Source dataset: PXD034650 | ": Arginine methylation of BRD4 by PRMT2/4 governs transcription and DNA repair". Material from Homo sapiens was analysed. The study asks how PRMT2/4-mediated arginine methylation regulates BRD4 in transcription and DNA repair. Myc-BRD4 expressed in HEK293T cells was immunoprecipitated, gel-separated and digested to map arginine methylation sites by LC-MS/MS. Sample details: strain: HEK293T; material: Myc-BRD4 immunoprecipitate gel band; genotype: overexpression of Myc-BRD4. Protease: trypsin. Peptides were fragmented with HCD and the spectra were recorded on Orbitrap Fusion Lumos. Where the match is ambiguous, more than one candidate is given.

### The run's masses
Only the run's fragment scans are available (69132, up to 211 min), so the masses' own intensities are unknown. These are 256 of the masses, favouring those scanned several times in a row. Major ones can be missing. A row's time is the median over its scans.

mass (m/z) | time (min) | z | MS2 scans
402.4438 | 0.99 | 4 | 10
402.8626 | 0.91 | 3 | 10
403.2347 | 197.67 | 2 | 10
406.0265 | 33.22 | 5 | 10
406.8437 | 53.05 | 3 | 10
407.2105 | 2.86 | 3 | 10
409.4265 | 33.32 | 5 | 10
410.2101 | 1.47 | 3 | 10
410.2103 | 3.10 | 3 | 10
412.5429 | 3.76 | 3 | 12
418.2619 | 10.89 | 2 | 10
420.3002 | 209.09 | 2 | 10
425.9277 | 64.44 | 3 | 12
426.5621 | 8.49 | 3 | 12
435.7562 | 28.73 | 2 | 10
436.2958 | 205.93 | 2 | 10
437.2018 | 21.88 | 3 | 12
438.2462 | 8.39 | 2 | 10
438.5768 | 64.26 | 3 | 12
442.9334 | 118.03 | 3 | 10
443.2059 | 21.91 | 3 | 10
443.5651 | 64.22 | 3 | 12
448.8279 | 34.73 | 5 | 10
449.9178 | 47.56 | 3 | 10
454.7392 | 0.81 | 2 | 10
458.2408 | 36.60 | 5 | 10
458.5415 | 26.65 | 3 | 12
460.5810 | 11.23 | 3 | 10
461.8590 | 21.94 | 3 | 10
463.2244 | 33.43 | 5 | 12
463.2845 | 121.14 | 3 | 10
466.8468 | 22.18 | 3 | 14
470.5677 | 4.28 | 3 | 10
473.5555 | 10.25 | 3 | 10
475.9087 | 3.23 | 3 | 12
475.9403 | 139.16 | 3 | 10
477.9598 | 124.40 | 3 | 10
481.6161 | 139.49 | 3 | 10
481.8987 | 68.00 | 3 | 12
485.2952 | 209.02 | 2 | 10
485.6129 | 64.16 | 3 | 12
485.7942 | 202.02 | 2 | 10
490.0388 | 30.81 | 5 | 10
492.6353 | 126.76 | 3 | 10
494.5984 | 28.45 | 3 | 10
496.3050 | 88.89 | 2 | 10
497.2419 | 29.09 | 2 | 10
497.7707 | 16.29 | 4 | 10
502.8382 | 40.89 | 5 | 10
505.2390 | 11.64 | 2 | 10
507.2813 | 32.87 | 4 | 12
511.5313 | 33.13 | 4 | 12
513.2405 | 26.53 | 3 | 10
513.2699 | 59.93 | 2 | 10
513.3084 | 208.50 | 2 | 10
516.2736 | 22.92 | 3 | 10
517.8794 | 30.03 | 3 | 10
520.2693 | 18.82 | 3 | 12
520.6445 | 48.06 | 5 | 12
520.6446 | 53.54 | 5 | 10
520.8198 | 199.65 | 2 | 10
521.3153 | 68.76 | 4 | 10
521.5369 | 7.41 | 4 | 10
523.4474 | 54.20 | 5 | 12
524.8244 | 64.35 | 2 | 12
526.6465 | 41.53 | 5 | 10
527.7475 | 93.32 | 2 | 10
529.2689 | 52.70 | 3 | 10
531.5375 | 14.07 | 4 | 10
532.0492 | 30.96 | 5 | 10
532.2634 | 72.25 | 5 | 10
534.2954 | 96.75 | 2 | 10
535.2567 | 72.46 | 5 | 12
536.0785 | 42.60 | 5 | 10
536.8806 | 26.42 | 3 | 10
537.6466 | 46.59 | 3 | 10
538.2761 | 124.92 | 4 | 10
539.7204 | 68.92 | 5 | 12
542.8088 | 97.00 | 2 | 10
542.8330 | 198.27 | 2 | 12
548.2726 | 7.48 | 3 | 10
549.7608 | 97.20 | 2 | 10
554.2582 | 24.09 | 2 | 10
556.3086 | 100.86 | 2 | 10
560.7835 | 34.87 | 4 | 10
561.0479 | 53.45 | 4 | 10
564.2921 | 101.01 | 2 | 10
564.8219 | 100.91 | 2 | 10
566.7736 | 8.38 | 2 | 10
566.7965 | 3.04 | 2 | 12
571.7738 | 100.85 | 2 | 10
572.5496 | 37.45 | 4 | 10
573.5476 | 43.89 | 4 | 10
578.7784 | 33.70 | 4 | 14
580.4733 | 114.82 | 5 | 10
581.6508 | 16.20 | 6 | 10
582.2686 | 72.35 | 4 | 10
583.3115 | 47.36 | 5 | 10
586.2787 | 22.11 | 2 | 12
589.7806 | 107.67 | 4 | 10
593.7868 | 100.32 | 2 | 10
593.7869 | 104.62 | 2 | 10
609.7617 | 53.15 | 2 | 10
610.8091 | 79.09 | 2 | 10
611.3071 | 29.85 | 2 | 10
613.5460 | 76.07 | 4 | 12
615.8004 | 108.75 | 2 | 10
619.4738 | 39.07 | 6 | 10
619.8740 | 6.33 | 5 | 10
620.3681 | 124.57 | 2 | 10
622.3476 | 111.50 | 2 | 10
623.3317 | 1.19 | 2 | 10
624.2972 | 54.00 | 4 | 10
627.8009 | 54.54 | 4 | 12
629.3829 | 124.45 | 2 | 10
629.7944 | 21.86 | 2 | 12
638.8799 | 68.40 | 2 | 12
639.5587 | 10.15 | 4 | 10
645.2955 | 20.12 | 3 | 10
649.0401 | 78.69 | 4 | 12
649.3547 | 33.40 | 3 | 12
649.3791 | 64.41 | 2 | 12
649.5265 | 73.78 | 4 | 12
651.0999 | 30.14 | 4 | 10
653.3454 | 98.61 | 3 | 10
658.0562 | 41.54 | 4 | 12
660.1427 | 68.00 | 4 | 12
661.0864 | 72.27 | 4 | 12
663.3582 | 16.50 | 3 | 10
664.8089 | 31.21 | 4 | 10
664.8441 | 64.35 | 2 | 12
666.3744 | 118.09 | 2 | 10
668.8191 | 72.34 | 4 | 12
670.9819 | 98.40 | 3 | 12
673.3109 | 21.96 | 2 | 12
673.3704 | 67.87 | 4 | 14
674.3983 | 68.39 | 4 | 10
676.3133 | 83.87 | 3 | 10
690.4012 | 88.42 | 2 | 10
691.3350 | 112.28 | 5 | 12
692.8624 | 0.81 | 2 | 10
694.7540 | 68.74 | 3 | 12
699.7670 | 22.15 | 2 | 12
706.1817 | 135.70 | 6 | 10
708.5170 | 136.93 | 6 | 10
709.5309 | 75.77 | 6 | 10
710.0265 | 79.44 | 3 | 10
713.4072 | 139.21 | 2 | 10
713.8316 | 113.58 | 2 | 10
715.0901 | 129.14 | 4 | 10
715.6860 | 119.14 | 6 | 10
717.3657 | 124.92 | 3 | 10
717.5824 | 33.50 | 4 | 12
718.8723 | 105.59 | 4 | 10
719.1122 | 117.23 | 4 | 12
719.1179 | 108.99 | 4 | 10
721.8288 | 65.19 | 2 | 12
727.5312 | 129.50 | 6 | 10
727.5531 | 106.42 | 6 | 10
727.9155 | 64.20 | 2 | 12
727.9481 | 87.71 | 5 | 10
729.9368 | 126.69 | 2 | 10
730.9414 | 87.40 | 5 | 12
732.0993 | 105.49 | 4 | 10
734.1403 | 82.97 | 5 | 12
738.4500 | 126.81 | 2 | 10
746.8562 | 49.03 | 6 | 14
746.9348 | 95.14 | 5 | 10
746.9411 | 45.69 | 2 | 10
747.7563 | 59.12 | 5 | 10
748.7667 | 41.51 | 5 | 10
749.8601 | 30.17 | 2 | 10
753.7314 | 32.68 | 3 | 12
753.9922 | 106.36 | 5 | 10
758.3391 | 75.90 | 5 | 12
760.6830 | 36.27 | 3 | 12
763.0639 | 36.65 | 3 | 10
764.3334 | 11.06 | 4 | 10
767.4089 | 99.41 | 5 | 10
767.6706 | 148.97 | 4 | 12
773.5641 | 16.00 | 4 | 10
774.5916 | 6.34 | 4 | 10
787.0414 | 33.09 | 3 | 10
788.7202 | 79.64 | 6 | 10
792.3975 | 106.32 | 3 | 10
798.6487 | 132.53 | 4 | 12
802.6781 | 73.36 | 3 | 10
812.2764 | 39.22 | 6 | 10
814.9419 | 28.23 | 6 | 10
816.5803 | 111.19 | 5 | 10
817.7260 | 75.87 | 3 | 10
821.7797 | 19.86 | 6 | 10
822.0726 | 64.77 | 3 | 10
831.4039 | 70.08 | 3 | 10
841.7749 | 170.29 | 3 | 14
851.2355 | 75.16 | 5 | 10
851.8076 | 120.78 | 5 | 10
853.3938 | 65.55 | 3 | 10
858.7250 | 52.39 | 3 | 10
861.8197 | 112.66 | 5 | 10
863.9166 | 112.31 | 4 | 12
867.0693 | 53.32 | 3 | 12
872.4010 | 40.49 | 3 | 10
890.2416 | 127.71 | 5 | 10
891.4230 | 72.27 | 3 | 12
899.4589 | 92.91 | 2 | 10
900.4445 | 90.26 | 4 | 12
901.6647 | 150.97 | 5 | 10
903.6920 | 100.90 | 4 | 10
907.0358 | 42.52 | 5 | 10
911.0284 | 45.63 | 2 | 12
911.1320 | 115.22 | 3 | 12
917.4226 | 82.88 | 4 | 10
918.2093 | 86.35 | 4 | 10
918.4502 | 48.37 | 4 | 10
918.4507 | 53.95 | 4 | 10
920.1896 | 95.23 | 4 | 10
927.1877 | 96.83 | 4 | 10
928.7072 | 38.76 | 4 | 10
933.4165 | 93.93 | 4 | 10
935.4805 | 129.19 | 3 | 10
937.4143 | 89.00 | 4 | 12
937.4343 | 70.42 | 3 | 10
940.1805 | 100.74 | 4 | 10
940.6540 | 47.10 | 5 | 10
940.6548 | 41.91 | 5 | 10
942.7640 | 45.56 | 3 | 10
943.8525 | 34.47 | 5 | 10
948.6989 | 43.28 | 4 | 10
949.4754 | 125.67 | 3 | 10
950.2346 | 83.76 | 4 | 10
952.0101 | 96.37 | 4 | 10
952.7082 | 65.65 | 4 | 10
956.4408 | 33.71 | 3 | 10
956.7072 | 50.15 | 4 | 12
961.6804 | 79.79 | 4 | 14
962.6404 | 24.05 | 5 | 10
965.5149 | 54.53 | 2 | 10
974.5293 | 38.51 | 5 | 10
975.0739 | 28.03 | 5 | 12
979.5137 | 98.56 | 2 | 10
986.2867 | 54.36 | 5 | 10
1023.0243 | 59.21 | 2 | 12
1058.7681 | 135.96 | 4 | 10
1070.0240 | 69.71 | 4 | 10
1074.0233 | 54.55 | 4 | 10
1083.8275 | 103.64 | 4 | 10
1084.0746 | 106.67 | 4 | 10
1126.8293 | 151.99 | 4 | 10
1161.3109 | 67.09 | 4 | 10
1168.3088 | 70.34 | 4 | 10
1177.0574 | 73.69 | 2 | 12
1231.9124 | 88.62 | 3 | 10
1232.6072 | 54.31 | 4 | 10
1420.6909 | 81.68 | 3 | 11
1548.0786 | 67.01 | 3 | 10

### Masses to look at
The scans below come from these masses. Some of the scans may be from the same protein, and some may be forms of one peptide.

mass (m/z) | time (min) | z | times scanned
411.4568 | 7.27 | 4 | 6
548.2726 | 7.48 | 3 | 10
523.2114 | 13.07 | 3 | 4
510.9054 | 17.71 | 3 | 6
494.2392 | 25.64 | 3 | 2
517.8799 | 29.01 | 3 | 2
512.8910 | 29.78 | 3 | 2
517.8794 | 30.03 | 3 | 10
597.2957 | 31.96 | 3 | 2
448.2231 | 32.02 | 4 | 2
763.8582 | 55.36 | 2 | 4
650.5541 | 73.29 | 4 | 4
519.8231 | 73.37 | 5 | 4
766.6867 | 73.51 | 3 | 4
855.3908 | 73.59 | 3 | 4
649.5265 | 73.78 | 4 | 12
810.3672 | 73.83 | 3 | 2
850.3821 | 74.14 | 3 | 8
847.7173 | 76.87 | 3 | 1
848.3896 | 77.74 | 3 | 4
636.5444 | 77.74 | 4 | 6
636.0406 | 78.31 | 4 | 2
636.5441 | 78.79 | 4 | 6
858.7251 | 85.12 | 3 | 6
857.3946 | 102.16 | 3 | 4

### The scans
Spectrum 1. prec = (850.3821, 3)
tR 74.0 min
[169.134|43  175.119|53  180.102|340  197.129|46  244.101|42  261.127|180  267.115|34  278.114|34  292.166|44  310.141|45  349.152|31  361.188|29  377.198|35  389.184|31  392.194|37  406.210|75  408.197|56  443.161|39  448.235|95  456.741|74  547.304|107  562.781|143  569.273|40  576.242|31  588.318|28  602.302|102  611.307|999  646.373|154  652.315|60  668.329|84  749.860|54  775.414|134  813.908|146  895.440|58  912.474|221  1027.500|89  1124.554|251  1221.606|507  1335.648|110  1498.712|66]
Assignments: 611.307 y11^2+ | 1221.606 y11 | 1124.554 y10 | 912.474 y8 | 261.127 b2 | 646.373 y6 | 813.908 y14^2+ | 562.781 y10^2+ | 775.414 y7 | 1335.648 y12 | 547.304 y5 | 602.302 y11-H2O^2+ | 448.235 y4 | 1027.500 y9 | 668.329 y12^2+ | 406.210 int(KYN) | 456.741 y8^2+ | 1498.712 y13 | 895.440 y15^2+ | 408.197 b3 | 749.860 y13^2+ | 175.119 y1 | 197.129 b2-CH4SO | 310.141 int(PPD) | 292.166 int(YK) | 569.273 int(YKYN) | 443.161 int(C(+47.98)YK) | 377.198 y3 | 278.114 int(YN) | 576.242 int(PPDHE) | 349.152 int(FSN)
Peptide: LM(+15.99)FSNC(+47.98)YKYNPPDHEVVAMAR
Probability correct: 0.85
From: Bromodomain-containing protein 4 (BRD4, O60885) (or a close relative)

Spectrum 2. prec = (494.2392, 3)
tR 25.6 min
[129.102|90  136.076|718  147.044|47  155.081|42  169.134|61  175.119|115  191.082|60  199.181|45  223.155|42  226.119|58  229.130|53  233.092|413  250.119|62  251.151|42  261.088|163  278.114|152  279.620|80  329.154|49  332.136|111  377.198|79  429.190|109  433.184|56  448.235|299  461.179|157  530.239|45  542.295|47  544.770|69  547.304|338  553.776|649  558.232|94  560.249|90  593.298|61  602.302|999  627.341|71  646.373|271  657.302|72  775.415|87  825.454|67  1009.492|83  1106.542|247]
Relative to scan 1, this peptide measures about 1068.43 Da lighter. The peaks in common include scan 1's y1, y3, y4, y5, y6 and y7.
Assignments: 602.302 y11^2+ | 136.076 imm(Y) | 553.776 y10^2+ | 547.304 y5 | 448.235 y4 | 646.373 y6 | 1106.542 y10 | 261.088 b2-NH3 | 461.179 int(PD(-18.01)HE) | 278.114 b2 | 175.119 y1 | 332.136 int(PD(-18.01)H) | 429.190 int(PPD(-18.01)H) | 558.232 int(PPD(-18.01)HE) | 560.249 int(PD(-18.01)HEV) | 775.415 y7 | 1009.492 y9 | 377.198 y3 | 657.302 int(PPD(-18.01)HEV) | 544.770 y10-H2O^2+ | 250.119 a2 | 593.298 y11-H2O^2+ | 229.130 y2-NH3
Peptide: YNPPD(-18.01)HEVVAMAR
Probability correct: 0.85
From: Bromodomain-containing protein 4 (BRD4, O60885) (or a close relative)

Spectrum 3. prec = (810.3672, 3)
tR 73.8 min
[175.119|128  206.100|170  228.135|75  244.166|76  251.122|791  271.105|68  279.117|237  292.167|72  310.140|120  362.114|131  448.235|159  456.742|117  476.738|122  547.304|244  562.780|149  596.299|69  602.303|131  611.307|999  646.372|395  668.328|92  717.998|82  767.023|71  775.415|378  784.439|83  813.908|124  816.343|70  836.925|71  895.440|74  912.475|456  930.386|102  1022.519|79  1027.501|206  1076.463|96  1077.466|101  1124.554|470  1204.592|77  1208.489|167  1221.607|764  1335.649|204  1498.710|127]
Compared with scan 2, this peptide measures about 948.38 Da heavier. The peaks in common include that scan's y1, y4, y5, y6 and y7.
Assignments: 611.307 y11^2+ | 251.122 a2 | 1221.607 y11 | 1124.554 y10 | 912.475 y8 | 646.372 y6 | 775.415 y7 | 547.304 y5 | 279.117 b2 | 1027.501 y9 | 1335.649 y12 | 1208.489 b9 | 448.235 y4 | 562.780 y10^2+ | 602.303 y11-H2O^2+ | 362.114 int(SNC(+57.02)) | 175.119 y1 | 1498.710 y13 | 813.908 y14^2+ | 310.140 int(PPD) | 456.742 y8^2+ | 668.328 y12^2+ | 895.440 y15^2+ | 292.167 int(YK)
Peptide: MFSNC(+57.02)YKYNPPDHEVVAMAR
Probability correct: 0.99
From: Bromodomain-containing protein 4 (BRD4, O60885) (or a close relative)

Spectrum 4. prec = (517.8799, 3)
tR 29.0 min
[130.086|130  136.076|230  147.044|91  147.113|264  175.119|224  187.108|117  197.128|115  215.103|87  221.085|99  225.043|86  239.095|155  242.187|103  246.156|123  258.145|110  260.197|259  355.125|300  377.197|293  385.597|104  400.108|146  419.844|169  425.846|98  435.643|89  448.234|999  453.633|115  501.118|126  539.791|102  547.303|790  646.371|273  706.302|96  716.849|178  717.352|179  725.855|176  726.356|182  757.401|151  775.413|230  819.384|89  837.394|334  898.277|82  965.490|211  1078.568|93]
Against scan 2, this peptide measures about 70.92 Da heavier. Recurring here: scan 2's y1, y3, y4, y5, y6 and y7.
Assignments: 448.234 y4 | 547.303 y5 | 377.197 y3 | 646.371 y6 | 775.413 y7 | 136.076 imm(Y) | 175.119 y1 | 757.401 y7-H2O | 246.156 y2 | 453.633 b7^2+
Peptide: YNPPDHEVVAMAR plus an iron(III) ion in place of three protons (+52.911 Da), site not determined
Probability correct: 0.90
From: Bromodomain-containing protein 4 (BRD4, O60885) (or a close relative)

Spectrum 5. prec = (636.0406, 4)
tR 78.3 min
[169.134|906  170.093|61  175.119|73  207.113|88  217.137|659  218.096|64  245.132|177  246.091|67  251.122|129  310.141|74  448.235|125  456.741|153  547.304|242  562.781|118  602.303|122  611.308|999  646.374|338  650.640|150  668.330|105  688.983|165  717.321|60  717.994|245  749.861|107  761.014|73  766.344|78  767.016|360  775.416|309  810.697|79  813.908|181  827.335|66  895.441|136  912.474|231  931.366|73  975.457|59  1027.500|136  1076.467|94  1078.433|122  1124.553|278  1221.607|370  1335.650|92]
Against scan 1, the neutral mass is about 7.99 Da lighter. The peaks in common include that scan's y10^2+, y11, y11^2+, y12, y12^2+, y13^2+, y14^2+ and y15^2+.
Assignments: 611.308 y11^2+ | 1221.607 y11 | 646.374 y6 | 775.416 y7 | 1124.553 y10 | 547.304 y5 | 912.474 y8 | 813.908 y14^2+ | 456.741 y8^2+ | 650.640 y16^3+ | 895.441 y15^2+ | 1027.500 y9 | 448.235 y4 | 602.303 y11-H2O^2+ | 562.781 y10^2+ | 749.861 y13^2+ | 668.330 y12^2+ | 1335.650 y12 | 310.141 int(PPD) | 175.119 y1 | 761.014 y19^3+ | 975.457 y16^2+
Peptide: LM(+15.99)FSN(-17.03)C(+57.02)YKYNPPDHEVVAMAR
Probability correct: 0.70
From: Bromodomain-containing protein 4 (BRD4, O60885) (or a close relative), if the peptide is right

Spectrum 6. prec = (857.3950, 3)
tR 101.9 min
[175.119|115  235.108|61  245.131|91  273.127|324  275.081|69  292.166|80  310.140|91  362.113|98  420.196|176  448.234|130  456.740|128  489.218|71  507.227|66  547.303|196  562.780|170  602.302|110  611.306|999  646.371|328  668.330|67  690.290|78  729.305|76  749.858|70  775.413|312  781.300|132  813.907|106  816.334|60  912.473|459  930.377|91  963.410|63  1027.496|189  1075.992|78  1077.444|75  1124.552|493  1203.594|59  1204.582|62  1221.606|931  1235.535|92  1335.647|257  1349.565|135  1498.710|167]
Relative to scan 3, this peptide measures about 141.08 Da heavier. The peaks in common include scan 3's y10, y10^2+, y11, y11^2+, y12, y12^2+, y13 and y14^2+. Moved by the same mass: that scan's b2 to 420.196 (b3 here), b9 to 1349.565 (b10 here).
Assignments: 611.306 y11^2+ | 1221.606 y11 | 1124.552 y10 | 912.473 y8 | 646.371 y6 | 273.127 b2 | 775.413 y7 | 1335.647 y12 | 547.303 y5 | 1027.496 y9 | 420.196 b3 | 562.780 y10^2+ | 1498.710 y13 | 1349.565 b10 | 781.300 b6 | 448.234 y4 | 456.740 y8^2+ | 175.119 y1 | 602.302 y11-H2O^2+ | 813.907 y14^2+ | 362.113 int(SNC(+57.02)) | 245.131 a2 | 310.140 int(PPD) | 292.166 int(YK) | 1075.992 y18^2+ | 489.218 b4-H2O | 749.858 y13^2+ | 275.081 int(NC(+57.02)) | 668.330 y12^2+ | 507.227 b4 | 1204.582 y11-NH3 | 235.108 int(FS) | 1203.594 y11-H2O
Peptide: (+27.99)-LMFSNC(+57.02)YKYNPPDHEVVAMAR
Probability correct: 0.90
From: Bromodomain-containing protein 4 (BRD4, O60885) (or a close relative)

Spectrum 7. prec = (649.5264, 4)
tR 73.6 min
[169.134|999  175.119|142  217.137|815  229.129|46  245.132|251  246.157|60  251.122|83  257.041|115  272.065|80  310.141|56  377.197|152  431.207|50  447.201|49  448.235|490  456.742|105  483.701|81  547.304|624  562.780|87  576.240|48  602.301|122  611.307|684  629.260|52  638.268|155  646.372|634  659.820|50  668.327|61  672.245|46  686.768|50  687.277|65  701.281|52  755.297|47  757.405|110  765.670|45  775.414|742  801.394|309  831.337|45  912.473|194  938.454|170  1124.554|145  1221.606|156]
Assignments: none made
Peptide: not identified

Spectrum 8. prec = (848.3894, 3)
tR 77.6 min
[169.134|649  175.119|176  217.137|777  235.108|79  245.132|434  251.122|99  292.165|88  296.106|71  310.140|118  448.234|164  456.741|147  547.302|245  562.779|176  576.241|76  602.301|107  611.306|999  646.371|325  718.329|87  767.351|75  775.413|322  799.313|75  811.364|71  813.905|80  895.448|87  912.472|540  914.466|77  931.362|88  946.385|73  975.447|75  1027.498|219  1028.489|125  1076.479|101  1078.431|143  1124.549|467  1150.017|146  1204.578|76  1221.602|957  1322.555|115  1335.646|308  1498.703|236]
Relative to scan 6, the neutral mass is about 27.02 Da lighter. The peaks in common include that scan's y9, y10, y10^2+, y11, y11^2+, y12, y13 and y14^2+. Shifted by that mass: that scan's b10 to 1322.555.
Assignments: 611.306 y11^2+ | 1221.602 y11 | 217.137 a2 | 912.472 y8 | 1124.549 y10 | 245.132 b2 | 646.371 y6 | 775.413 y7 | 1335.646 y12 | 547.302 y5 | 1498.703 y13 | 1027.498 y9 | 175.119 y1 | 562.779 y10^2+ | 448.234 y4 | 456.741 y8^2+ | 1150.017 y19^2+ | 310.140 int(PPD) | 1322.555 b10 | 602.301 y11-H2O^2+ | 1076.479 y18^2+ | 292.165 int(YK) | 813.905 y14^2+ | 235.108 int(FS) | 576.241 int(PPDHE) | 1204.578 y11-NH3 | 975.447 y16^2+
Peptide: LMFSN(+0.98)C(+57.02)YKYNPPDHEVVAMAR
Probability correct: 0.98
From: Bromodomain-containing protein 4 (BRD4, O60885) (or a close relative)

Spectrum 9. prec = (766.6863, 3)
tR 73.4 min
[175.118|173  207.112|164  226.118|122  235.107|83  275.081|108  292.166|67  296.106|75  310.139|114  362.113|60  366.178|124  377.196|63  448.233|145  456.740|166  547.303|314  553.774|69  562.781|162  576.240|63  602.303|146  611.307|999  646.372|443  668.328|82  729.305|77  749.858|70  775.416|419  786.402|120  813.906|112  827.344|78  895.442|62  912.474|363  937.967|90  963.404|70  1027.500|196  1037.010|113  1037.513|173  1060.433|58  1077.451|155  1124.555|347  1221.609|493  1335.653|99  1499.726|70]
Relative to scan 3, the neutral mass is about 131.04 Da lighter. The peaks in common include scan 3's y10, y10^2+, y11, y11^2+, y12, y12^2+, y14^2+ and y15^2+. Moved by the same mass: scan 3's b9 to 1077.451 (b8 here).
Assignments: 611.307 y11^2+ | 1221.609 y11 | 646.372 y6 | 775.416 y7 | 912.474 y8 | 1124.555 y10 | 547.303 y5 | 1027.500 y9 | 175.118 y1 | 456.740 y8^2+ | 207.112 a2 | 562.781 y10^2+ | 1077.451 b8 | 602.303 y11-H2O^2+ | 448.233 y4 | 366.178 int(HEV) | 310.139 int(PPD) | 813.906 y14^2+ | 275.081 int(NC(+57.02)) | 1335.653 y12 | 235.107 b2 | 668.328 y12^2+ | 963.404 b7 | 749.858 y13^2+ | 553.774 y10-H2O^2+ | 292.166 int(YK) | 576.240 int(PPDHE) | 377.196 y3 | 895.442 y15^2+ | 362.113 int(SNC(+57.02))
Peptide: FSNC(+57.02)YKYNPPDHEVVAMAR
Probability correct: 0.99
From: Bromodomain-containing protein 4 (BRD4, O60885) (or a close relative)

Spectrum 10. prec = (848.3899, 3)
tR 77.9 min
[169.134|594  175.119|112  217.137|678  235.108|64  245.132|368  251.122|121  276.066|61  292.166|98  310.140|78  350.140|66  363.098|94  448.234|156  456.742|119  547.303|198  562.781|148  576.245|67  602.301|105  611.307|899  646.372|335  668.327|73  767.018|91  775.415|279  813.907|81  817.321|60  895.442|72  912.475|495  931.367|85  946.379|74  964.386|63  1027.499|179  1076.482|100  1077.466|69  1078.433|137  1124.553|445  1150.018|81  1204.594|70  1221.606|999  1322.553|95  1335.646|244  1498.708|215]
The same precursor as scan 8 and at about the same time. Shared peaks include that scan's y10^2+, y11, y11^2+, y12, y13, y14^2+, y18^2+ and y19^2+.
Assignments: 1221.606 y11 | 611.307 y11^2+ | 217.137 a2 | 912.475 y8 | 1124.553 y10 | 245.132 b2 | 646.372 y6 | 775.415 y7 | 1335.646 y12 | 1498.708 y13 | 547.303 y5 | 1027.499 y9 | 448.234 y4 | 562.781 y10^2+ | 456.742 y8^2+ | 175.119 y1 | 602.301 y11-H2O^2+ | 1076.482 y18^2+ | 292.166 int(YK) | 1322.553 b10 | 363.098 int(SN(+0.98)C(+57.02)) | 767.018 y19^3+ | 813.907 y14^2+ | 1150.018 y19^2+ | 310.140 int(PPD) | 668.327 y12^2+ | 895.442 y15^2+ | 576.245 b5-H2O | 235.108 int(FS) | 276.066 int(N(+0.98)C(+57.02))
Peptide: LMFSN(+0.98)C(+57.02)YKYNPPDHEVVAMAR
Probability correct: 0.95
From: Bromodomain-containing protein 4 (BRD4, O60885) (or a close relative)

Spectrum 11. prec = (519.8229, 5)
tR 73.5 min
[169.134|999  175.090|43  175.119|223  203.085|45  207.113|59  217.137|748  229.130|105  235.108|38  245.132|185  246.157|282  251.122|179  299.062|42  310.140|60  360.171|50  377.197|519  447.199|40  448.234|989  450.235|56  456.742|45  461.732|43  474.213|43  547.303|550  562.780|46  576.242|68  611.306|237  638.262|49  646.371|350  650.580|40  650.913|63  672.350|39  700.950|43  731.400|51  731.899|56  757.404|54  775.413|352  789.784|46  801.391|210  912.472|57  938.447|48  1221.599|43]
Assignments: none made
Peptide: no confident match

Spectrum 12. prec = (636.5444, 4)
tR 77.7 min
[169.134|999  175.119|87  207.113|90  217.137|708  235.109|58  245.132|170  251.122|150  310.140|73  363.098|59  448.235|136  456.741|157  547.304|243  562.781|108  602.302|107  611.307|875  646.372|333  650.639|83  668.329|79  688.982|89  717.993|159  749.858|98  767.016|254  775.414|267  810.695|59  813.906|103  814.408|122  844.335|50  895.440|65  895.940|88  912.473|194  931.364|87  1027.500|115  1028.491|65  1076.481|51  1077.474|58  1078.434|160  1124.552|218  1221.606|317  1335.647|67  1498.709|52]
Same neutral mass as scan 10, in a different charge state and at about the same time. Shared peaks include scan 10's y11^2+, y12, y12^2+, y13, y14^2+, y15^2+, y18^2+ and y19^3+.
Assignments: 611.307 y11^2+ | 217.137 a2 | 646.372 y6 | 1221.606 y11 | 775.414 y7 | 767.016 y19^3+ | 547.304 y5 | 1124.552 y10 | 912.473 y8 | 245.132 b2 | 717.993 y18^3+ | 456.741 y8^2+ | 448.235 y4 | 814.408 y14^2+ iso1 | 1027.500 y9 | 562.781 y10^2+ | 602.302 y11-H2O^2+ | 813.906 y14^2+ | 749.858 y13^2+ | 207.113 int(FS-CO) | 688.982 y17^3+ | 895.940 y15^2+ iso1 | 175.119 y1 | 650.639 y16^3+ | 668.329 y12^2+ | 310.140 int(PPD) | 1335.647 y12 | 895.440 y15^2+ | 810.695 y20^3+ | 363.098 int(SN(+0.98)C(+57.02)) | 235.109 int(FS) | 1498.709 y13 | 1076.481 y18^2+
Peptide: LMFSN(+0.98)C(+57.02)YKYNPPDHEVVAMAR
Probability correct: 0.95
From: Bromodomain-containing protein 4 (BRD4, O60885) (or a close relative)

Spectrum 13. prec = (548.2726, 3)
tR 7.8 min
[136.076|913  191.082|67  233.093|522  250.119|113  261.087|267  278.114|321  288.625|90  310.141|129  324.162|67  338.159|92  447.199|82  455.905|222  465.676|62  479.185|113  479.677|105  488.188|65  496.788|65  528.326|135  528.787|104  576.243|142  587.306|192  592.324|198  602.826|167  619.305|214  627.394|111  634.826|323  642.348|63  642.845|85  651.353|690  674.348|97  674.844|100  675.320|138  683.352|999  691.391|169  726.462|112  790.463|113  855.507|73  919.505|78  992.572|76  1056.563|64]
Against scan 2, this peptide measures about 162.10 Da heavier. Shared peaks include scan 2's b2. Moved by the same mass, divided by the ion's charge: scan 2's y10^2+ to 634.826 (y11^2+ here), y11^2+ to 683.352 (y12^2+ here).
Assignments: 683.352 y12^2+ | 136.076 imm(Y) | 651.353 y12-CH4SO^2+ | 634.826 y11^2+ | 278.114 b2 | 261.087 b2-NH3 | 455.905 y12^3+ | 592.324 y5 | 691.391 y6 | 602.826 y11-CH4SO^2+ | 576.243 int(PPDHE) | 528.326 y5-CH4SO | 310.141 int(PPD) | 790.463 y7 | 250.119 a2 | 726.462 y7-CH4SO | 627.394 y6-CH4SO | 528.787 y9^2+ | 674.844 y12-NH3^2+ | 674.348 y12-H2O^2+ | 447.199 int(PPDH) | 919.505 y8 | 992.572 y9-CH4SO | 855.507 y8-CH4SO | 496.788 y9-CH4SO^2+ | 1056.563 y9
Peptide: YNPPDHEVVAM(+15.99)ARK
Probability correct: 0.99
From: Bromodomain-containing protein 4 (BRD4, O60885) (or a close relative)

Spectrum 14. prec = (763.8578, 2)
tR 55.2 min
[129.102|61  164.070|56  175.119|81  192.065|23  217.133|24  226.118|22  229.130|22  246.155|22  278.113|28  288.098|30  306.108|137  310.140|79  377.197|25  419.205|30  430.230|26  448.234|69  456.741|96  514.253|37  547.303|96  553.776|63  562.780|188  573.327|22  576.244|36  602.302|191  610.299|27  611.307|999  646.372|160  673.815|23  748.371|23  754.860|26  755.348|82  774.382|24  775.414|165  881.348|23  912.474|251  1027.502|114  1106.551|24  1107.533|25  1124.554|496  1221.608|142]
Against scan 6, this peptide measures about 1043.46 Da lighter. Shared peaks include scan 6's y7, y8, y8^2+, y9, y10, y10^2+, y11 and y11^2+. Shifted by that mass: that scan's b10 to 306.108 (b2 here).
Assignments: 611.307 y11^2+ | 1124.554 y10 | 912.474 y8 | 602.302 y11-H2O^2+ | 562.780 y10^2+ | 775.414 y7 | 646.372 y6 | 1221.608 y11 | 306.108 b2 | 1027.502 y9 | 547.303 y5 | 456.741 y8^2+ | 755.348 p-NH3^2+ | 175.119 y1 | 310.140 int(PPD) | 448.234 y4 | 553.776 y10-H2O^2+ | 164.070 a1 | 514.253 y9^2+ | 576.244 int(PPDHE) | 288.098 b2-H2O | 278.113 a2 | 1107.533 y10-NH3 | 377.197 y3 | 1106.551 y10-H2O | 192.065 b1 | 881.348 b7 | 246.155 y2 | 229.130 y2-NH3
Peptide: (+27.99)-YNPPDHEVVAMAR
Probability correct: 0.85
From: Bromodomain-containing protein 4 (BRD4, O60885) (or a close relative)

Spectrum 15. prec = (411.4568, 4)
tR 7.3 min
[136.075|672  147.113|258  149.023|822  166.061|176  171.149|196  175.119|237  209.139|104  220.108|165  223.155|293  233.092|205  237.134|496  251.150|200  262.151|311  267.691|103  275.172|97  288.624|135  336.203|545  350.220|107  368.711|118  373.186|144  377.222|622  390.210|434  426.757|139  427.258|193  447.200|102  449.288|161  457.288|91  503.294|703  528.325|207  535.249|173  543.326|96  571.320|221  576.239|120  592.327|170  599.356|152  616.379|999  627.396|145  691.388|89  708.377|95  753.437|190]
Assignments: 136.075 imm(Y) | 147.113 y1 | 528.325 y5-CH4SO | 592.327 y5 | 627.396 y6-CH4SO | 457.288 y4-CH4SO | 691.388 y6
Peptide: YNPPDHEVVAM(+15.99)ARK
Probability correct: 0.60
From: Bromodomain-containing protein 4 (BRD4, O60885) (or a close relative), if the peptide is right

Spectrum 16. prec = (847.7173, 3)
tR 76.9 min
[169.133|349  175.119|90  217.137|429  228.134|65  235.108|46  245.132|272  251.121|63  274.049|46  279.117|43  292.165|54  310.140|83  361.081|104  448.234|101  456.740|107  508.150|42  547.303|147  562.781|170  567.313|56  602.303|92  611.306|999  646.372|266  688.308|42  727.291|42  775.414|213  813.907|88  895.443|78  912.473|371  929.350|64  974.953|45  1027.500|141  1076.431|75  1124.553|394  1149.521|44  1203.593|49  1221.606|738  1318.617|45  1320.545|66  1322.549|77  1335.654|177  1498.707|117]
Relative to scan 1, the neutral mass is about 7.99 Da lighter. Recurring here: that scan's y10, y10^2+, y11, y11^2+, y12, y13, y14^2+ and y15^2+.
Assignments: 611.306 y11^2+ | 1221.606 y11 | 1124.553 y10 | 912.473 y8 | 646.372 y6 | 775.414 y7 | 1335.654 y12 | 562.781 y10^2+ | 547.303 y5 | 1027.500 y9 | 1498.707 y13 | 456.740 y8^2+ | 448.234 y4 | 602.303 y11-H2O^2+ | 175.119 y1 | 813.907 y14^2+ | 310.140 int(PPD) | 895.443 y15^2+ | 1320.545 b10 | 292.165 int(YK) | 1203.593 y11-H2O | 235.108 int(FS) | 1318.617 y12-NH3 | 508.150 int(SN(-17.03)C(+57.02)Y)
Peptide: LM(+15.99)FSN(-17.03)C(+57.02)YKYNPPDHEVVAMAR
Probability correct: 0.65
From: Bromodomain-containing protein 4 (BRD4, O60885) (or a close relative), if the peptide is right

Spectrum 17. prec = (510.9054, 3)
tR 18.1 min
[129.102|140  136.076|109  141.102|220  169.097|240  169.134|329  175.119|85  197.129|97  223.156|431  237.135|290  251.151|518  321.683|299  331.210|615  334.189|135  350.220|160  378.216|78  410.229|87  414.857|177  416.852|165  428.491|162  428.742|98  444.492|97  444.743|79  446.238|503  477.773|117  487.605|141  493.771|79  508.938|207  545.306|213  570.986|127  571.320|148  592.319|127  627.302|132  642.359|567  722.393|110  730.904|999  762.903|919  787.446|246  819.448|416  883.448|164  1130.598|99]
Assignments: 627.302 y11^2+ | 136.076 imm(Y) | 175.119 y1
Peptide: YNPPDHEVVAM(+31.99)AR
Probability correct: 0.30
From: Bromodomain-containing protein 4 (BRD4, O60885) (or a close relative), if the peptide is right

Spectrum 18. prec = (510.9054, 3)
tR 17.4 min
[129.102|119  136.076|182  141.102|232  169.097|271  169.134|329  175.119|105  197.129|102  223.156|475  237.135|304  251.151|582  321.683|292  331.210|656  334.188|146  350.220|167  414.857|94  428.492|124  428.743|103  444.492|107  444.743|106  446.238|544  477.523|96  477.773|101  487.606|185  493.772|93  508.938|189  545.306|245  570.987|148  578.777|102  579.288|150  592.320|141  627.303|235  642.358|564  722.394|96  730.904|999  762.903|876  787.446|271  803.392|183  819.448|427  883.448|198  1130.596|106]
Assignments: 627.303 y11^2+ | 136.076 imm(Y) | 579.288 y5 | 175.119 y1 | 578.777 y10^2+
Peptide: YNPPDHEVVAM(+31.99)AR
Probability correct: 0.40
From: Bromodomain-containing protein 4 (BRD4, O60885) (or a close relative), if the peptide is right

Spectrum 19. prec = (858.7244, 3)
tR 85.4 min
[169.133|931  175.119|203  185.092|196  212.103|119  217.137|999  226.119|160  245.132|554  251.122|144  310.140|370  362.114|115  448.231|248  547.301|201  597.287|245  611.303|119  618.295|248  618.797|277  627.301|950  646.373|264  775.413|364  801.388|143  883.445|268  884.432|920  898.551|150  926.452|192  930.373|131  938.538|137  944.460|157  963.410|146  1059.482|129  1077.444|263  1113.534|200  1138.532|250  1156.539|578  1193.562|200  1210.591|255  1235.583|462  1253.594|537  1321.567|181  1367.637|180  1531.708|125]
Assignments: none made
Peptide: no confident match

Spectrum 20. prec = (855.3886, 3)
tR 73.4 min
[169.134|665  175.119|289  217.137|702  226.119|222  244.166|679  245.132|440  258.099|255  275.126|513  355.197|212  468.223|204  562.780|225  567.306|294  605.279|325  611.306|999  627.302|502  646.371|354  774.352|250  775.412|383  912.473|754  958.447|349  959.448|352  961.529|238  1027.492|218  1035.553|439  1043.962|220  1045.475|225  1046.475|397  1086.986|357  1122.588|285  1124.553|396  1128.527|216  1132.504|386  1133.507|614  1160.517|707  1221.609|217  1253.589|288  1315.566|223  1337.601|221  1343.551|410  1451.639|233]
Assignments: none made
Peptide: not identified

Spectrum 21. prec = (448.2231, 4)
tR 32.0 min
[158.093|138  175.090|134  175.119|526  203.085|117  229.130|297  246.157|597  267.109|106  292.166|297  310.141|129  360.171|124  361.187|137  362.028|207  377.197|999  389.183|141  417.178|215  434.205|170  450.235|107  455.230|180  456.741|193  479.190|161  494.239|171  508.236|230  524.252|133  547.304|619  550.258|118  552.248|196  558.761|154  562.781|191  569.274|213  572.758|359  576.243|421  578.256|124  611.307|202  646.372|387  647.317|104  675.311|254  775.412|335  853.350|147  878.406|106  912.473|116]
Against scan 9, the neutral mass is about 508.17 Da lighter. Recurring here: scan 9's y3, y5, y6, y7, y8, y8^2+, y10^2+ and y11^2+. Moved by the same mass: scan 9's b7 to 455.230 (b3 here), b8 to 569.274 (b4 here).
Assignments: 377.197 y3 | 547.304 y5 | 246.157 y2 | 175.119 y1 | 576.243 int(PPDHE) | 646.372 y6 | 572.758 b9^2+ | 775.412 y7 | 229.130 y2-NH3 | 292.166 b2 | 675.311 int(PPDHEV) | 508.236 b8^2+ | 569.274 b4 | 611.307 y11^2+ | 552.248 b4-NH3 | 456.741 y8^2+ | 562.781 y10^2+ | 455.230 b3 | 479.190 int(PDHE) | 158.093 y1-NH3 | 175.090 int(AM-CO) | 310.141 int(PPD) | 360.171 y3-NH3 | 578.256 int(PDHEV) | 203.085 int(AM) | 912.473 y8 | 267.109 int(HE) | 878.406 b7
Peptide: YKYNPPDHEVVAMAR
Probability correct: 0.99
From: Bromodomain-containing protein 4 (BRD4, O60885) (or a close relative)

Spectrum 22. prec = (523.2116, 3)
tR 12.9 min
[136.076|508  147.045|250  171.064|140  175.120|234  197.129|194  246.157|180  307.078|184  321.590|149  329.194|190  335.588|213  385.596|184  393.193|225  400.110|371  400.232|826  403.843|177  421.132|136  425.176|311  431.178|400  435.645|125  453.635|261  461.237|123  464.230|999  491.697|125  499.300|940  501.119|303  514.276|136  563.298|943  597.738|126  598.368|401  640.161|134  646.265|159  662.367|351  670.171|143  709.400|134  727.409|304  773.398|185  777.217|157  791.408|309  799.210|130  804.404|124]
Compared with scan 4, this peptide measures about 16.00 Da heavier. The peaks in common include that scan's b7^2+, y1 and y2. Moved by the same mass: scan 4's y3 to 393.193, y4 to 464.230, y5 to 563.298, y6 to 662.367, y7 to 791.408.
Assignments: 464.230 y4 | 563.298 y5 | 499.300 y5-CH4SO | 400.232 y4-CH4SO | 136.076 imm(Y) | 598.368 y6-CH4SO | 662.367 y6 | 791.408 y7 | 727.409 y7-CH4SO | 453.635 b7^2+ | 175.120 y1 | 393.193 y3 | 329.194 y3-CH4SO | 773.398 y7-H2O | 246.157 y2 | 777.217 b6 | 640.161 b5
Peptide: YNPPDHEVVAM(+15.99)AR with an iron(III) ion in place of three protons (+52.911 Da) (unlocalised)
Probability correct: 0.90
From: Bromodomain-containing protein 4 (BRD4, O60885) (or a close relative)

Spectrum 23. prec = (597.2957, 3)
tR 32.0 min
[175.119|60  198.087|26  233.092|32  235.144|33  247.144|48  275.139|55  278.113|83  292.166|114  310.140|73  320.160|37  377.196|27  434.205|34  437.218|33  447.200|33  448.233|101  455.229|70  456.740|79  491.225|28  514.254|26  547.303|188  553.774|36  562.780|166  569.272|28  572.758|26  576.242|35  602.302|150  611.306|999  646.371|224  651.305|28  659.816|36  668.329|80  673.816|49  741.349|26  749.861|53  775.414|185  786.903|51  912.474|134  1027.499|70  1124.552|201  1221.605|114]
Same neutral mass as scan 21, in a different charge state and at about the same time. Shared peaks include scan 21's y3, y5, y6, y7, y8, y8^2+, y10^2+ and y11^2+.
Assignments: 611.306 y11^2+ | 646.371 y6 | 1124.552 y10 | 547.303 y5 | 775.414 y7 | 562.780 y10^2+ | 602.302 y11-H2O^2+ | 912.474 y8 | 292.166 b2 | 1221.605 y11 | 448.233 y4 | 278.113 int(YN) | 668.329 y12^2+ | 456.740 y8^2+ | 310.140 int(PPD) | 455.229 b3 | 1027.499 y9 | 175.119 y1 | 275.139 b2-NH3 | 749.861 y13^2+ | 553.774 y10-H2O^2+ | 659.816 y12-NH3^2+ | 576.242 int(PPDHE) | 437.218 b3-H2O | 447.200 int(PPDH) | 569.272 b4 | 377.196 y3 | 572.758 b9^2+ | 514.254 y9^2+ | 741.349 y13-NH3^2+
Peptide: YKYNPPDHEVVAMAR
Probability correct: 0.99
From: Bromodomain-containing protein 4 (BRD4, O60885) (or a close relative)

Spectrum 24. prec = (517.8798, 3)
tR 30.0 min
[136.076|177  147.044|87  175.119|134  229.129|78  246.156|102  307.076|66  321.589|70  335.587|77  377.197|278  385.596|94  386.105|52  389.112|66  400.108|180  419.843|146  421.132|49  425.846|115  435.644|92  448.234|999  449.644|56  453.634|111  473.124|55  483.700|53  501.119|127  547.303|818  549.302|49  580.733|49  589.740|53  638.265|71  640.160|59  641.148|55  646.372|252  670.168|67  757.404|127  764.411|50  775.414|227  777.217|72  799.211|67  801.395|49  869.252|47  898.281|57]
The same precursor as scan 4. The peaks in common include scan 4's b7^2+, y1, y2, y3, y4, y5, y6 and y7.
Assignments: 448.234 y4 | 547.303 y5 | 377.197 y3 | 646.372 y6 | 775.414 y7 | 136.076 imm(Y) | 175.119 y1 | 757.404 y7-H2O | 453.634 b7^2+ | 246.156 y2 | 229.129 y2-NH3 | 777.217 b6 | 389.112 b6^2+ | 640.160 b5
Peptide: YNPPDHEVVAMAR and an iron(III) ion in place of three protons (+52.911 Da), position not fixed by the fragments
Probability correct: 0.90
From: Bromodomain-containing protein 4 (BRD4, O60885) (or a close relative)

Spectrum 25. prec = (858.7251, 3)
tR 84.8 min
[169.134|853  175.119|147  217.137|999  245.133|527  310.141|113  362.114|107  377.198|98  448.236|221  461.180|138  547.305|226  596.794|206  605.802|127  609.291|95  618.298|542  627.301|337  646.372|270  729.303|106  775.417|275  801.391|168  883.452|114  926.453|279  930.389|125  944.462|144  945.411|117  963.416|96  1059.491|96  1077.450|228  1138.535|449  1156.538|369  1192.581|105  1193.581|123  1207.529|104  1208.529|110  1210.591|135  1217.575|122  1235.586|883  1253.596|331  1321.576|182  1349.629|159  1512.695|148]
Assignments: none made
Peptide: no peptide assigned

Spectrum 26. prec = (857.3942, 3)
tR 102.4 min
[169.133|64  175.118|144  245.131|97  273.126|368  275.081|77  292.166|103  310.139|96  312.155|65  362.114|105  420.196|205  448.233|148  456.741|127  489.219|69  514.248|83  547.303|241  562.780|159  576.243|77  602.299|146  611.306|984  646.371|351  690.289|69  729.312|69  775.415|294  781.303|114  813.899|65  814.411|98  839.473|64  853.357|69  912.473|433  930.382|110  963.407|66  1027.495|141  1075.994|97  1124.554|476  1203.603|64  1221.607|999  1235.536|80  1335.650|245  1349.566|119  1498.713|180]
Same precursor as scan 6 and at about the same time. The peaks in common include scan 6's y9, y10, y10^2+, y11, y11^2+, y12, y13 and y18^2+.
Assignments: 1221.607 y11 | 611.306 y11^2+ | 1124.554 y10 | 912.473 y8 | 273.126 b2 | 646.371 y6 | 775.415 y7 | 1335.650 y12 | 547.303 y5 | 420.196 b3 | 1498.713 y13 | 562.780 y10^2+ | 448.233 y4 | 602.299 y11-H2O^2+ | 175.118 y1 | 1027.495 y9 | 456.741 y8^2+ | 1349.566 b10 | 781.303 b6 | 362.114 int(SNC(+57.02)) | 292.166 int(YK) | 245.131 a2 | 1075.994 y18^2+ | 310.139 int(PPD) | 576.243 int(PPDHE) | 275.081 int(NC(+57.02)) | 489.219 b4-H2O | 1203.603 y11-H2O
Peptide: (+27.99)-LMFSNC(+57.02)YKYNPPDHEVVAMAR
Probability correct: 0.90
From: Bromodomain-containing protein 4 (BRD4, O60885) (or a close relative)

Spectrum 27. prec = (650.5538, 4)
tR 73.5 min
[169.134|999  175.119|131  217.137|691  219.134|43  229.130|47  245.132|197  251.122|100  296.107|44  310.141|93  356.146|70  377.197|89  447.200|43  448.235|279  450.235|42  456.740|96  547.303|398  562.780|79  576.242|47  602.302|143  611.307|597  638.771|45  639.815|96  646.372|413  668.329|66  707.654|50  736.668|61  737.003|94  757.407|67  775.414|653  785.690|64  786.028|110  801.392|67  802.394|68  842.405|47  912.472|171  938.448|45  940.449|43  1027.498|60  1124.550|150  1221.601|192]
Against scan 6, this peptide measures about 29.02 Da heavier. Recurring here: scan 6's y8, y8^2+, y9, y10, y10^2+, y11, y11^2+ and y12^2+.
Assignments: 217.137 a2 | 775.414 y7 | 611.307 y11^2+ | 646.372 y6 | 547.303 y5 | 448.235 y4 | 245.132 b2 | 1221.601 y11 | 912.472 y8 | 1124.550 y10 | 602.302 y11-H2O^2+ | 175.119 y1 | 786.028 y19^3+ iso1 | 456.740 y8^2+ | 737.003 y18^3+ iso1 | 310.141 int(PPD) | 377.197 y3 | 562.780 y10^2+ | 757.407 y7-H2O | 668.329 y12^2+ | 785.690 y19^3+ | 736.668 y18^3+ | 1027.498 y9 | 707.654 y17^3+ | 576.242 int(PPDHE) | 229.130 y2-NH3 | 447.200 int(PPDH)
Peptide: LMFSNC(+57.02)YK(+57.02)YNPPDHEVVAMAR
Probability correct: 0.70
From: Bromodomain-containing protein 4 (BRD4, O60885) (or a close relative), if the peptide is right

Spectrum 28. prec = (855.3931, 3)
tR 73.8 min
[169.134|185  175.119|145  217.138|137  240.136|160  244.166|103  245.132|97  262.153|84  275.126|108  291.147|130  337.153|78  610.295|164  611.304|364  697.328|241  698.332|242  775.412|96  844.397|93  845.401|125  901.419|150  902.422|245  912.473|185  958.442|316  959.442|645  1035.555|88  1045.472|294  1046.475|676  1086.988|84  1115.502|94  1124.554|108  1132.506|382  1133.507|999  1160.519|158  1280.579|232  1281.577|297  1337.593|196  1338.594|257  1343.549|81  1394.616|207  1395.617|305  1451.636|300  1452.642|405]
Assignments: none made
Peptide: unassigned

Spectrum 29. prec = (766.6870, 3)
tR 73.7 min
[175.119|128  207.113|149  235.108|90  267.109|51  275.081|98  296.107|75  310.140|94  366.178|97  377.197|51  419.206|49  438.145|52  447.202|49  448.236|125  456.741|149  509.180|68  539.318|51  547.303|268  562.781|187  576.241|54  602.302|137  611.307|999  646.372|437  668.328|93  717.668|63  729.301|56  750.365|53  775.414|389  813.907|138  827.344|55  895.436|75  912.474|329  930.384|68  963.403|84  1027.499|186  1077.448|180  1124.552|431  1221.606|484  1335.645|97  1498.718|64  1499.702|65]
Same precursor as scan 9 and at about the same time. The peaks in common include scan 9's y10, y10^2+, y11, y11^2+, y12, y12^2+, y14^2+ and y15^2+.
Assignments: 611.307 y11^2+ | 1221.606 y11 | 646.372 y6 | 1124.552 y10 | 775.414 y7 | 912.474 y8 | 547.303 y5 | 562.781 y10^2+ | 1027.499 y9 | 1077.448 b8 | 456.741 y8^2+ | 207.113 a2 | 813.907 y14^2+ | 602.302 y11-H2O^2+ | 175.119 y1 | 448.236 y4 | 275.081 int(NC(+57.02)) | 366.178 int(HEV) | 1335.645 y12 | 310.140 int(PPD) | 668.328 y12^2+ | 235.108 b2 | 963.403 b7 | 895.436 y15^2+ | 509.180 b4 | 1498.718 y13 | 717.668 y18^3+ | 576.241 int(PPDHE) | 438.145 int(NC(+57.02)Y) | 267.109 int(HE) | 377.197 y3 | 447.202 int(PPDH)
Peptide: FSNC(+57.02)YKYNPPDHEVVAMAR
Probability correct: 0.99
From: Bromodomain-containing protein 4 (BRD4, O60885) (or a close relative)

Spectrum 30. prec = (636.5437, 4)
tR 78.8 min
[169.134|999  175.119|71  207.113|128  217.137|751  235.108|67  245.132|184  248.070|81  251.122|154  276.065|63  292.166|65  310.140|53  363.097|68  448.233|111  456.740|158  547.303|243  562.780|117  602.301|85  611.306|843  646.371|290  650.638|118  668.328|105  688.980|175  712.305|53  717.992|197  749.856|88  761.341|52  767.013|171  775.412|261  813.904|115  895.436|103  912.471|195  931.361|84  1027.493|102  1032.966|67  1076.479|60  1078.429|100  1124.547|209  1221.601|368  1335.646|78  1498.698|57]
Same neutral mass as scan 8, at another charge. Shared peaks include that scan's y10, y10^2+, y11, y11^2+, y12, y13, y14^2+ and y18^2+.
Assignments: 611.306 y11^2+ | 217.137 a2 | 1221.601 y11 | 646.371 y6 | 775.412 y7 | 547.303 y5 | 1124.547 y10 | 717.992 y18^3+ | 912.471 y8 | 245.132 b2 | 688.980 y17^3+ | 767.013 y19^3+ | 456.740 y8^2+ | 207.113 int(FS-CO) | 650.638 y16^3+ | 562.780 y10^2+ | 813.904 y14^2+ | 448.233 y4 | 668.328 y12^2+ | 895.436 y15^2+ | 1027.493 y9 | 749.856 y13^2+ | 602.301 y11-H2O^2+ | 248.070 int(N(+0.98)C(+57.02)-CO) | 1335.646 y12 | 175.119 y1 | 363.097 int(SN(+0.98)C(+57.02)) | 235.108 int(FS) | 1032.966 y17^2+ | 292.166 int(YK) | 276.065 int(N(+0.98)C(+57.02)) | 1076.479 y18^2+ | 1498.698 y13 | 310.140 int(PPD)
Peptide: LMFSN(+0.98)C(+57.02)YKYNPPDHEVVAMAR
Probability correct: 0.98
From: Bromodomain-containing protein 4 (BRD4, O60885) (or a close relative)

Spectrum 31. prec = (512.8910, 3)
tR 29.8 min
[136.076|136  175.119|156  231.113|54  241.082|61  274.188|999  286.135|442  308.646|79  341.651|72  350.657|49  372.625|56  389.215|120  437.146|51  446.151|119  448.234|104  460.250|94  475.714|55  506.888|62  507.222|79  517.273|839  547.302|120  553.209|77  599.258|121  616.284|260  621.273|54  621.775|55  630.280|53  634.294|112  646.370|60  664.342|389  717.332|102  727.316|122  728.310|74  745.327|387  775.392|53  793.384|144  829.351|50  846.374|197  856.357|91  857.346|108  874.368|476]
Assignments: 175.119 y1 | 136.076 imm(Y) | 547.302 y5 | 446.151 b7^2+ | 448.234 y4 | 507.222 p-H2O^3+ iso1 | 506.888 p-H2O^3+ | 646.370 y6 | 372.625 b6-H2O^2+ | 621.775 y11-H2O^2+ iso1 | 621.273 y11-H2O^2+ | 630.280 y11^2+ | 437.146 b7-H2O^2+
Peptide: YNPPDHEVVAMAR plus a calcium ion in place of two protons (+37.947 Da), site not determined
Probability correct: 0.40
From: Bromodomain-containing protein 4 (BRD4, O60885) (or a close relative), if the peptide is right

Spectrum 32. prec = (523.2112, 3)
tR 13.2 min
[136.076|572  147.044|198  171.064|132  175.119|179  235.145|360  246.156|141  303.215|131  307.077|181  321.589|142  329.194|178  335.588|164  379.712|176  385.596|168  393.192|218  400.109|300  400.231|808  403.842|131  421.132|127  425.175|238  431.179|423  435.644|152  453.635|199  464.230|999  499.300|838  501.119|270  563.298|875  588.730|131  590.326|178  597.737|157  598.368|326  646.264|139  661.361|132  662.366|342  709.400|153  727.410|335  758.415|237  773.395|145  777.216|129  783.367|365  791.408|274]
Same precursor as scan 22 and at about the same time. Shared peaks include scan 22's b7^2+, y1, y2, y3, y4, y5, y6 and y7.
Assignments: 464.230 y4 | 563.298 y5 | 499.300 y5-CH4SO | 400.231 y4-CH4SO | 136.076 imm(Y) | 662.366 y6 | 727.410 y7-CH4SO | 598.368 y6-CH4SO | 791.408 y7 | 393.192 y3 | 453.635 b7^2+ | 175.119 y1 | 329.194 y3-CH4SO | 773.395 y7-H2O | 246.156 y2 | 777.216 b6
Peptide: YNPPDHEVVAM(+15.99)AR plus an iron(III) ion in place of three protons (+52.911 Da), site not determined
Probability correct: 0.90
From: Bromodomain-containing protein 4 (BRD4, O60885) (or a close relative)

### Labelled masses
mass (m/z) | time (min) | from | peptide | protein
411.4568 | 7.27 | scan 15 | YNPPDHEVVAM(+15.99)ARK (uncertain) | BRD4 (or a close relative), if the peptide is right
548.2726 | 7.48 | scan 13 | YNPPDHEVVAM(+15.99)ARK | BRD4 (or a close relative)
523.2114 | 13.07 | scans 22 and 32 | YNPPDHEVVAM(+15.99)AR, carrying an iron(III) ion in place of three protons (+52.911 Da) at an undetermined site | BRD4 (or a close relative)
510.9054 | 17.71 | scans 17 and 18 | YNPPDHEVVAM(+31.99)AR (only a guess) | BRD4 (or a close relative), if the peptide is right
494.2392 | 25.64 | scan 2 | YNPPD(-18.01)HEVVAMAR | BRD4 (or a close relative)
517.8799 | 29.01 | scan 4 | YNPPDHEVVAMAR plus an iron(III) ion in place of three protons (+52.911 Da), site not determined | BRD4 (or a close relative)
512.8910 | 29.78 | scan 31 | YNPPDHEVVAMAR + a calcium ion in place of two protons (+37.947 Da) (site open) (only a guess) | BRD4 (or a close relative), if the peptide is right
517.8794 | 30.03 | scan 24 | YNPPDHEVVAMAR + an iron(III) ion in place of three protons (+52.911 Da) (site open) | BRD4 (or a close relative)
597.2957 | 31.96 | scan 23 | YKYNPPDHEVVAMAR | BRD4 (or a close relative)
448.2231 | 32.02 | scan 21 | YKYNPPDHEVVAMAR | BRD4 (or a close relative)
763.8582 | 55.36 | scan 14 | (+27.99)-YNPPDHEVVAMAR | BRD4 (or a close relative)
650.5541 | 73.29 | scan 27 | LMFSNC(+57.02)YK(+57.02)YNPPDHEVVAMAR (uncertain) | BRD4 (or a close relative), if the peptide is right
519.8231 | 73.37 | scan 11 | no label | -
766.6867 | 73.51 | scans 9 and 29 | FSNC(+57.02)YKYNPPDHEVVAMAR | BRD4 (or a close relative)
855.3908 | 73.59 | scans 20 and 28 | no label | -
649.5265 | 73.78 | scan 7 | no label | -
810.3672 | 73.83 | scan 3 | MFSNC(+57.02)YKYNPPDHEVVAMAR | BRD4 (or a close relative)
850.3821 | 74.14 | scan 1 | LM(+15.99)FSNC(+47.98)YKYNPPDHEVVAMAR | BRD4 (or a close relative)
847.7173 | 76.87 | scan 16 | LM(+15.99)FSN(-17.03)C(+57.02)YKYNPPDHEVVAMAR (uncertain) | BRD4 (or a close relative), if the peptide is right
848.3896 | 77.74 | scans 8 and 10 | LMFSN(+0.98)C(+57.02)YKYNPPDHEVVAMAR | BRD4 (or a close relative)
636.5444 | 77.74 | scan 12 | LMFSN(+0.98)C(+57.02)YKYNPPDHEVVAMAR | BRD4 (or a close relative)
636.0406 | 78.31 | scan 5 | LM(+15.99)FSN(-17.03)C(+57.02)YKYNPPDHEVVAMAR (uncertain) | BRD4 (or a close relative), if the peptide is right
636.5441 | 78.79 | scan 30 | LMFSN(+0.98)C(+57.02)YKYNPPDHEVVAMAR | BRD4 (or a close relative)
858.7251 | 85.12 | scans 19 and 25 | no label | -
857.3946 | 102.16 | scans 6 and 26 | (+27.99)-LMFSNC(+57.02)YKYNPPDHEVVAMAR | BRD4 (or a close relative)

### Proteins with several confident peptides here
- Scans 1, 2, 3, 4, 6, 8, 9, 10, 12, 13, 14, 21, 22, 23, 24, 26, 29, 30 and 32: 6 peptides of Bromodomain-containing protein 4 (BRD4, O60885). These scans cover residues 424-445 of its 1362 residues. Each could also come from a close relative. Scans 5, 15, 16, 17, 18, 27 and 31 may belong here too.